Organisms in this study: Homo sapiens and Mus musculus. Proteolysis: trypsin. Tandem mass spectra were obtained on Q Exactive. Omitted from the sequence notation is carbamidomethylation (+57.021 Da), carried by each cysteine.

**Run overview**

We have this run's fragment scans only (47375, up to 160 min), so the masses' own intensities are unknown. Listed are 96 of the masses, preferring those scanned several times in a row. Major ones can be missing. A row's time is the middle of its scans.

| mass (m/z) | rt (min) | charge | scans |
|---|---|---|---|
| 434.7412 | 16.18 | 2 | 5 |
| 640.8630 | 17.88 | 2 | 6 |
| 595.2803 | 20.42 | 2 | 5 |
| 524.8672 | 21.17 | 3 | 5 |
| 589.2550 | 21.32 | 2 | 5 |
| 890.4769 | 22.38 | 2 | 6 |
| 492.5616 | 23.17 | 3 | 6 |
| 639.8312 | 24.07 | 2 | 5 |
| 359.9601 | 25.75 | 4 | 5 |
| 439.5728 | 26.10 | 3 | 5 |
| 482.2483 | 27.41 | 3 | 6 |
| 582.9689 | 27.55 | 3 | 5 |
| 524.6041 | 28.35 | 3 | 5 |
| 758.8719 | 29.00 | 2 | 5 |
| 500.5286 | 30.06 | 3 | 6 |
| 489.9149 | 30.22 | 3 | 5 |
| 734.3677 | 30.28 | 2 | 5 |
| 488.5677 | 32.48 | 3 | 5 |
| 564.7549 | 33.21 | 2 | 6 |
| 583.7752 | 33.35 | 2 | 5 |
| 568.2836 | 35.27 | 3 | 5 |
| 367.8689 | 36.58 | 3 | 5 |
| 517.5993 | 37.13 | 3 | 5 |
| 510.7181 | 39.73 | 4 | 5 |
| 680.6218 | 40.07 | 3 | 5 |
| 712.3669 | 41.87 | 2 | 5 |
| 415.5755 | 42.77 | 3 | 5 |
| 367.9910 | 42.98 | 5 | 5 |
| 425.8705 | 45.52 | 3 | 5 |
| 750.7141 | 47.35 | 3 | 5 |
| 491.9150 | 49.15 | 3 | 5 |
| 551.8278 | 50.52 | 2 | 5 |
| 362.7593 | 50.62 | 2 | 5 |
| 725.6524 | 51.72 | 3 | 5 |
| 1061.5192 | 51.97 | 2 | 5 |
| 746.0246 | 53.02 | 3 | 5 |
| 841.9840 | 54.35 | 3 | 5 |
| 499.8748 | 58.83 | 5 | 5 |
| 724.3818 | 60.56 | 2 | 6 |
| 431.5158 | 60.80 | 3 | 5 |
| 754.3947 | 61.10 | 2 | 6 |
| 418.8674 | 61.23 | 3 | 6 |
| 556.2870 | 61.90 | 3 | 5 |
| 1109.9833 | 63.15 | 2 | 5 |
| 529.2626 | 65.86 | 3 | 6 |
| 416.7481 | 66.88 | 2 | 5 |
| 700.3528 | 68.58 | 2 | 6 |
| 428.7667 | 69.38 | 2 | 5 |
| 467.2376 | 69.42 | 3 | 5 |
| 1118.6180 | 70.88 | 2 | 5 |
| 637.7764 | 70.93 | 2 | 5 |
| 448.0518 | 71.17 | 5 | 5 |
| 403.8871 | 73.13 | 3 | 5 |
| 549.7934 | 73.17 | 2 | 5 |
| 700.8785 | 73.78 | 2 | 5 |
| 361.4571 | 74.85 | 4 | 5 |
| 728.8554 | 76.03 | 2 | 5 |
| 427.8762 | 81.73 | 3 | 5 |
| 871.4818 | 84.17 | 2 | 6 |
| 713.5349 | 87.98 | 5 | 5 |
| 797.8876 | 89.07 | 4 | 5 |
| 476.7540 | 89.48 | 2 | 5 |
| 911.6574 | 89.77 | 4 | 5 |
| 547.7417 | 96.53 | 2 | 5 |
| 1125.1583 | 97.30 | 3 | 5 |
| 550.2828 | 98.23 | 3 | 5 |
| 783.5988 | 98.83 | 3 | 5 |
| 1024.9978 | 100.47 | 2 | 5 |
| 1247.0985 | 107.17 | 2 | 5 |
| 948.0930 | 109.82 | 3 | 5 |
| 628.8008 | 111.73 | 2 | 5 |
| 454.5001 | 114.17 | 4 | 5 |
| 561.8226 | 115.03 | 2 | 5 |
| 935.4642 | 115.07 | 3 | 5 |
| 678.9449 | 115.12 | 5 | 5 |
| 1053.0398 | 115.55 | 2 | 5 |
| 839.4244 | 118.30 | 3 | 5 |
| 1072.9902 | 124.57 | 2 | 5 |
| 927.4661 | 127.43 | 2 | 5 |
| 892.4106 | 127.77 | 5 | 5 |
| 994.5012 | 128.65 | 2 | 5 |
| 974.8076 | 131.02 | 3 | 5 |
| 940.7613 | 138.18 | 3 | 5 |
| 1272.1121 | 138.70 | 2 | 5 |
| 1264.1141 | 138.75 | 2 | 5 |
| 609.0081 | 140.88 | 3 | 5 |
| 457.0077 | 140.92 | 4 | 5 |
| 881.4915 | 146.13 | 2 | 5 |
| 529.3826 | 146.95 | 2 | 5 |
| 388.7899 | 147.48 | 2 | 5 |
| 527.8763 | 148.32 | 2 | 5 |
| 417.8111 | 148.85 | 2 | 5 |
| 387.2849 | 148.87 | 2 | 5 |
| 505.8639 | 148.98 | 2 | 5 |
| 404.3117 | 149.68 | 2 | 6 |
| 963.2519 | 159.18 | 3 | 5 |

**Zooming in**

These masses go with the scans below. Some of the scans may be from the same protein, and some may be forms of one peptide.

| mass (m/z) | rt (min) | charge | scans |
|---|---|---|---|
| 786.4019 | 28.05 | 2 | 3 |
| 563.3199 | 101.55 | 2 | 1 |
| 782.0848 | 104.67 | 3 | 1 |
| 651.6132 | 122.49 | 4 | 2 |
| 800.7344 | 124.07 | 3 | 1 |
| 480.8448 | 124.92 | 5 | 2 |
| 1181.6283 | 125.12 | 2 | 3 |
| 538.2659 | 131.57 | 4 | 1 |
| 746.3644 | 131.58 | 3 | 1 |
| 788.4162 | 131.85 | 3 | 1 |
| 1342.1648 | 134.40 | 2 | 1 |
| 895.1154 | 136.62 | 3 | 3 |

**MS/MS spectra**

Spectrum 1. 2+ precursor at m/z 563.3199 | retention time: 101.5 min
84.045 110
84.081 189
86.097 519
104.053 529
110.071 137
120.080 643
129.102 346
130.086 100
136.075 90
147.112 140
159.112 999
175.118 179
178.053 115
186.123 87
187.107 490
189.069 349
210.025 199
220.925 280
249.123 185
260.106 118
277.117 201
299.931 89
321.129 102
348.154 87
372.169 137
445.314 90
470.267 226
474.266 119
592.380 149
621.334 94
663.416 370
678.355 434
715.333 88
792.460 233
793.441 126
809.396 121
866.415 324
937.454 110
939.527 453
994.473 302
Match: SVFEAFGKIK
Estimated confidence: 99%
Interpreted peaks: 159.112 a2+, 120.080 immonium F, 86.097 immonium L/I, 187.107 b2+, 939.527 y8+, 663.416 y6+, 129.102 y1-H2O+, 792.460 y7+, 470.267 y8++, 277.117 internal FE, 84.081 immonium K-NH3, 249.123 internal FE-CO, 592.380 y5+, 147.112 y1+, 84.045 immonium E-H2O, 130.086 y1-NH3+, 445.314 y4+, 186.123 internal GK, 348.154 internal FEA
Probably co-isolated: MGAGMGFGLER (2+, m/z 563.26): 175.118 y1+, 189.069 b2+, 260.106 b3+, 474.266 y4+, 621.334 y5+, 678.355 y6+, 809.396 y7+, 866.415 y8+, 937.454 y9+, 994.473 y10+

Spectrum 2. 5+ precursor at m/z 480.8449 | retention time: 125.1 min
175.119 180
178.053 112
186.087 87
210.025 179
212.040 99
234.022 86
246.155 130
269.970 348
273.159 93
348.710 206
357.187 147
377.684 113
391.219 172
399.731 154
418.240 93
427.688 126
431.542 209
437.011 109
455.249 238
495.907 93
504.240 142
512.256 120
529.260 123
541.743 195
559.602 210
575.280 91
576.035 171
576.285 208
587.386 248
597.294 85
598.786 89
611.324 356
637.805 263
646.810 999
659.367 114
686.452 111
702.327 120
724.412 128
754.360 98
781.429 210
Match: VGRPSNIGQAQPIIDQLAEEAR with a calcium ion in place of two protons (+37.947 Da) (unlocalised)
Estimated confidence: 40%
Interpreted peaks: 646.810 y11++, 611.324 b6+, 637.805 y11-H2O++, 455.249 b9++, 781.429 b8+, 541.743 y9++, 175.119 y1+, 391.219 b8++, 357.187 y3-H2O+, 504.240 y4+, 246.155 y2+, 724.412 b7+, 702.327 y12-NH3++, 575.280 y5+, 186.087 internal GQ, 597.294 internal PSNIGQ

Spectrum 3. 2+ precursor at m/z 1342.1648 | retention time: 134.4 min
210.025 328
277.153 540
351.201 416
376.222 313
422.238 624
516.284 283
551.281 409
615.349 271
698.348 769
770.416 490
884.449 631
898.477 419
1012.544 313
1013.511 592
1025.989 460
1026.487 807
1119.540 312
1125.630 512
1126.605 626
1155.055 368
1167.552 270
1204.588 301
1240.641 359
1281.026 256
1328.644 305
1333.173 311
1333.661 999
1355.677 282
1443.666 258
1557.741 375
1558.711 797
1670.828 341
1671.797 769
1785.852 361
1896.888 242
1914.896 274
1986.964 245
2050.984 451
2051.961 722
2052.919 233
Match: IYVASVHQDLSDDDIKSVFEAFGK
Estimated confidence: 99%
Interpreted peaks: 1333.661 parent-NH3++, 1026.487 y18++ M+1, 1558.711 b14+, 698.348 y6+, 1671.797 b15+, 884.449 y8+, 422.238 y4+, 1013.511 b9+, 277.153 b2+, 1125.630 y10+, 770.416 b7+, 1025.989 y18++, 2050.984 y18+, 898.477 b8+, 351.201 y3+, 551.281 y5+, 1557.741 y14+, 1785.852 y16+, 1240.641 y11+, 1670.828 y15+, 376.222 b3+, 1012.544 y9+, 1333.173 parent-H2O++, 1328.644 b12+, 516.284 b5-H2O+, 1355.677 y12+, 615.349 b6-H2O+, 1443.666 b13+, 1896.888 y17-NH3+

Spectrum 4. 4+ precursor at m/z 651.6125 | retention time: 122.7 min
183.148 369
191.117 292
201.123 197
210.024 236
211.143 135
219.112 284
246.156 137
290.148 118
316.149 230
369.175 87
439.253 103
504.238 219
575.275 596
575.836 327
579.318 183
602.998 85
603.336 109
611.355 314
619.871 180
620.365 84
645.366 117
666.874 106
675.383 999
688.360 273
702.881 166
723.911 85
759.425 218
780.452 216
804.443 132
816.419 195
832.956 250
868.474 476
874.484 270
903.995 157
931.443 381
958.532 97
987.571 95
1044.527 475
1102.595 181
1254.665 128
Match: IKVGRPSNIGQAQPIIDQLAEEAR
Estimated confidence: 90%
Interpreted peaks: 675.383 b13++, 575.275 y5+, 868.474 parent+++, 1044.527 y9+, 931.443 y8+, 183.148 internal PI-CO, 575.836 b11++, 611.355 b12++, 688.360 y6+, 504.238 y4+, 780.452 b15++, 816.419 y7+, 246.156 y2+, 211.143 internal PI, 1254.665 y11+, 666.874 b13-NH3++, 439.253 internal PIID, 958.532 b18++, 723.911 b14++

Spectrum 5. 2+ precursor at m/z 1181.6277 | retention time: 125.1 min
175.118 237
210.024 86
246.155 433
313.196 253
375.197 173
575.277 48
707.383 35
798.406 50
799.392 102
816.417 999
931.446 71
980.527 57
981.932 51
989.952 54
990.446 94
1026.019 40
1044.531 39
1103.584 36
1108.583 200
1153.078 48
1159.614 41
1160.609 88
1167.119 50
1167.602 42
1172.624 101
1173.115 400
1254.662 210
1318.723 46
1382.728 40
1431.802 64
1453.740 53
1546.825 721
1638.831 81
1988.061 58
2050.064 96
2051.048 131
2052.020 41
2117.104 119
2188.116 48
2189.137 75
Compared with scan 4, the neutral mass is about 241.18 Da lighter. The peaks in common include that scan's y2+, y5+, y7+, y8+, y9+ and y11+.
Match: VGRPSNIGQAQPIIDQLAEEAR
Estimated confidence: 99%
Interpreted peaks: 816.417 y7+, 1546.825 b15+, 246.155 y2+, 1173.115 parent-NH3++, 313.196 b3+, 175.118 y1+, 1254.662 y11+, 1108.583 b11+, 375.197 y3+, 2117.104 b20+, 799.392 y7-NH3+, 1172.624 parent-H2O++, 2050.064 y19+, 1638.831 y15+, 2189.137 y20-NH3+, 931.446 y8+, 1431.802 b14+, 1988.061 b19+, 980.527 b10+, 1453.740 y13+, 798.406 y7-H2O+, 2188.116 b21+, 575.277 y5+, 1318.723 b13+, 1382.728 y12+, 1044.531 y9+, 1103.584 y20++, 707.383 b7-NH3+

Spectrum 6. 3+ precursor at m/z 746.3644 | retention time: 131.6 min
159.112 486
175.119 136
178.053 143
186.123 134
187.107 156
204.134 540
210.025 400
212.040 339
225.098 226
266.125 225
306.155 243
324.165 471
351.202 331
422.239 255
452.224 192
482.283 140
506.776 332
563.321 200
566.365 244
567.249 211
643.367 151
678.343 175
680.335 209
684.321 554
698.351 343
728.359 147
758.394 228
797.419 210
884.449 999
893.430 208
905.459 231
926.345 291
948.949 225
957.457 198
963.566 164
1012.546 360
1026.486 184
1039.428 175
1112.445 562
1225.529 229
Relative to scan 3, this peptide measures about 446.24 Da lighter. Shared peaks include that scan's y3+, y4+, y6+, y8+ and y9+. Moved by the same mass: scan 3's b7+ to 324.165 (b3+ here), b8+ to 452.224 (b4+ here), b14+ to 1112.445 (b10+ here), b15+ to 1225.529 (b11+ here).
Match: SVHQDLSDDDIKSVFEAFGK
Estimated confidence: 99%
Interpreted peaks: 884.449 y8+, 1112.445 b10+, 204.134 y2+, 159.112 a2+, 324.165 b3+, 1012.546 y9+, 698.351 y6+, 506.776 y9++, 351.202 y3+, 422.239 y4+, 306.155 b3-H2O+, 1225.529 b11+, 948.949 y17-NH3++, 266.125 internal HQ, 567.249 b5+, 797.419 y7+, 680.335 b6+, 893.430 y16++, 563.321 y10++, 957.457 y17++, 452.224 b4+, 678.343 y12++, 187.107 b2+, 186.123 y2-H2O+

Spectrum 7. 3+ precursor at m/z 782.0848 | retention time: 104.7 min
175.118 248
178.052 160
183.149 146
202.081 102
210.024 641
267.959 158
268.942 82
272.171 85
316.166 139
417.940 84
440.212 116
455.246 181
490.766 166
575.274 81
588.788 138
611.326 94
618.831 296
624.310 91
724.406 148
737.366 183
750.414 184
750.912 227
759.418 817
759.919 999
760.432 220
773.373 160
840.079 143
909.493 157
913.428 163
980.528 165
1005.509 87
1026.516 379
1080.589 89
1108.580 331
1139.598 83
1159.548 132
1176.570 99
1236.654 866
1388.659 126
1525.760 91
Match: VGRPSNIGQAQPIID[Dehydrated]QLAEEAR
Estimated confidence: 35%
Interpreted peaks: 1236.654 y11+, 1026.516 y9+, 1108.580 b11+, 618.831 y11++, 175.118 y1+, 455.246 b9++, 490.766 b10++, 980.528 b10+, 913.428 y8+, 909.493 b9+, 724.406 b7+, 611.326 b6+, 1080.589 a11+, 1139.598 y10+, 575.274 y5+

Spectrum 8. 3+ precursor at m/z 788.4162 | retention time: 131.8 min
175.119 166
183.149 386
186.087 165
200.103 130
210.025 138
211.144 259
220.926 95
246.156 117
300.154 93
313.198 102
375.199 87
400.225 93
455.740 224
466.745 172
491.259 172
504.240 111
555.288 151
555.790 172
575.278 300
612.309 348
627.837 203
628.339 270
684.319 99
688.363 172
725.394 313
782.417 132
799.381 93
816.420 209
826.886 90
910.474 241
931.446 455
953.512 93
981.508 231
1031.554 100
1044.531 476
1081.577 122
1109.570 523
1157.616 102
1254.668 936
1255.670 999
Against scan 5, this peptide measures about 0.99 Da heavier. Shared peaks include scan 5's y1+, y2+, y3+, y5+, y7+, y8+, y9+ and y11+. Moved by the same mass: scan 5's b10+ to 981.508, b11+ to 1109.570.
Match: VGRPSN[Deamidated]IGQAQPIIDQLAEEAR
Estimated confidence: 95%
Interpreted peaks: 1255.670 y11+ M+1, 1254.668 y11+, 1109.570 b11+, 1044.531 y9+, 931.446 y8+, 183.149 internal PI-CO, 612.309 b6+, 725.394 b7+, 575.278 y5+, 628.339 y11++ M+1, 211.144 internal PI, 910.474 b9+, 981.508 b10+, 455.740 b9++, 816.420 y7+, 627.837 y11++, 491.259 b10++, 555.790 b11++ M+1, 688.363 y6+, 175.119 y1+, 186.087 internal GQ, 555.288 b11++, 782.417 b8+, 200.103 internal QA, 1081.577 a11+, 246.156 y2+, 504.240 y4+, 1157.616 y10+, 313.198 b3+, 953.512 a10+, 375.199 y3+

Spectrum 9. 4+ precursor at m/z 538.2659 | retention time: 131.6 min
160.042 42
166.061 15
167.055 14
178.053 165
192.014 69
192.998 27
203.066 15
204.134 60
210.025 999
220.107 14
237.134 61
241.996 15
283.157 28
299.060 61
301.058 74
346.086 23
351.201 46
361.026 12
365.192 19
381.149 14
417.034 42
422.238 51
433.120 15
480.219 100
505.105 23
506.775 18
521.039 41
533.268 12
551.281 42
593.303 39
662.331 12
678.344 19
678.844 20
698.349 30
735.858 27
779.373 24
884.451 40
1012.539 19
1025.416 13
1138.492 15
Relative to scan 6, this peptide measures about 87.04 Da lighter. Recurring here: scan 6's y2+, y3+, y4+, y6+, y8+, y9+, y9++ and y12++. Shifted by that mass: scan 6's b3+ to 237.134 (b2+ here), b4+ to 365.192 (b3+ here), b5+ to 480.219 (b4+ here), b6+ to 593.303 (b5+ here), b10+ to 1025.416 (b9+ here).
Match: VHQDLSDDDIKSVFEAFGK
Estimated confidence: 99%
Interpreted peaks: 480.219 b4+, 237.134 b2+, 204.134 y2+, 422.238 y4+, 351.201 y3+, 551.281 y5+, 884.451 y8+, 593.303 b5+, 698.349 y6+, 735.858 y13++, 779.373 y14++, 346.086 internal DDD, 678.844 y12++ M+1, 1012.539 y9+, 365.192 b3+, 678.344 y12++, 506.775 y9++, 433.120 internal SDDD, 1138.492 b10+, 381.149 internal HQD, 1025.416 b9+, 533.268 y5-H2O+

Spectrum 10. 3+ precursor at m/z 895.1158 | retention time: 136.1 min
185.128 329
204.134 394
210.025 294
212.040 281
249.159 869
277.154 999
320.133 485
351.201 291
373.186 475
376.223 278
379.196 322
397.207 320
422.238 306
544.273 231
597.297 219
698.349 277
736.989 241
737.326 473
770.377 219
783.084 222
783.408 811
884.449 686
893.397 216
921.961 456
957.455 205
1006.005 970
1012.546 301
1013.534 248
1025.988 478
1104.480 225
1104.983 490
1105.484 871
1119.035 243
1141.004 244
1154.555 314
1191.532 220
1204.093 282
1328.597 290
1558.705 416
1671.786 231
The same neutral mass as scan 3, in a different charge state, but 2 min later. Recurring here: scan 3's b14+, b15+, y3+, y4+, y6+, y8+, y9+ and y18++.
Match: IYVASVHQDLSDDDIKSVFEAFGK
Estimated confidence: 99%
Interpreted peaks: 277.154 b2+, 249.159 a2+, 884.449 y8+, 1025.988 y18++, 1558.705 b14+, 204.134 y2+, 1154.555 y21++, 422.238 y4+, 1012.546 y9+, 351.201 y3+, 1204.093 y22++, 376.223 b3+, 698.349 y6+, 1119.035 y20++, 1671.786 b15+, 957.455 y17++

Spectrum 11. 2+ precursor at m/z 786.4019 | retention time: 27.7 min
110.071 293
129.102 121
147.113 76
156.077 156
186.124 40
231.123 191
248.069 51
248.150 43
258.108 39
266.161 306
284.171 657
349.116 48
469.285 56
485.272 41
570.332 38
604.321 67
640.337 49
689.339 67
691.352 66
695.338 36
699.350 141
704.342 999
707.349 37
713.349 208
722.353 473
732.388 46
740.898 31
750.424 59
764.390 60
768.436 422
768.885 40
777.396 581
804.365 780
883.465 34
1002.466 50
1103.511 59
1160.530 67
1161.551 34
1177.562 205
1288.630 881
Match: SCTLARDPTTGKHK
Estimated confidence: 95%
Interpreted peaks: 704.342 b13-H2O++, 1288.630 b12+, 804.365 b7+, 284.171 y2+, 777.396 parent-H2O++, 768.436 y7+, 266.161 y2-H2O+, 110.071 immonium H, 713.349 b13++, 129.102 y1-H2O+, 147.113 y1+, 1160.530 b11+, 689.339 b6+, 750.424 y7-H2O+, 1103.511 b10+, 469.285 y4+, 248.069 b2+, 1002.466 b9+, 349.116 b3+, 485.272 internal PTTGK, 186.124 internal GK, 570.332 y5+, 883.465 y8+

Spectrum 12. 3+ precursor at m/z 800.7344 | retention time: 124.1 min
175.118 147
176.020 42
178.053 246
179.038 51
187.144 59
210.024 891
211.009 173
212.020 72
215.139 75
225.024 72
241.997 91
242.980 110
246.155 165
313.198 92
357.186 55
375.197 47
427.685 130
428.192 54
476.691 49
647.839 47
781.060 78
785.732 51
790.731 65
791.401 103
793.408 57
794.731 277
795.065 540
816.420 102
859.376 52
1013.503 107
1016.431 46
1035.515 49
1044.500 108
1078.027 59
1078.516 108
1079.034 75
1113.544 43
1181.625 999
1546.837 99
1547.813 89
Match: unknown

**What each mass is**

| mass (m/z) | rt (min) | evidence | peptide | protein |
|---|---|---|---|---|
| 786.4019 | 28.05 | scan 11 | SCTLARDPTTGKHK | PUF60 |
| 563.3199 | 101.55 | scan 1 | SVFEAFGKIK | PUF60 |
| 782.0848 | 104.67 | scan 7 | VGRPSNIGQAQPIID[Dehydrated]QLAEEAR (only a guess) | PUF60, if the peptide is right |
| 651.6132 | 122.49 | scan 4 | IKVGRPSNIGQAQPIIDQLAEEAR | PUF60 |
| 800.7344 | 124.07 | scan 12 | unlabelled | - |
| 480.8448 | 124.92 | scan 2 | VGRPSNIGQAQPIIDQLAEEAR with a calcium ion in place of two protons (+37.947 Da); the site is not settled (only a guess) | PUF60, if the peptide is right |
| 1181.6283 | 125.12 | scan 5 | VGRPSNIGQAQPIIDQLAEEAR | PUF60 |
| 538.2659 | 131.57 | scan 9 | VHQDLSDDDIKSVFEAFGK | PUF60 |
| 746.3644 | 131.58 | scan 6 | SVHQDLSDDDIKSVFEAFGK | PUF60 |
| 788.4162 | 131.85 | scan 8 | VGRPSN[Deamidated]IGQAQPIIDQLAEEAR | PUF60 |
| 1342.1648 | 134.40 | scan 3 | IYVASVHQDLSDDDIKSVFEAFGK | PUF60 |
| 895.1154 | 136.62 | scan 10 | IYVASVHQDLSDDDIKSVFEAFGK | PUF60 |

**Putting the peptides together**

- Scans 1, 3, 4, 5, 6, 8, 9, 10 and 11: 7 peptides of Poly(U)-binding-splicing factor PUF60 (PUF60, Q9UHX1, Homo sapiens). These scans cover residues 200-223 and 228-267 of its 559 residues. Scans 2 and 7 may belong here too.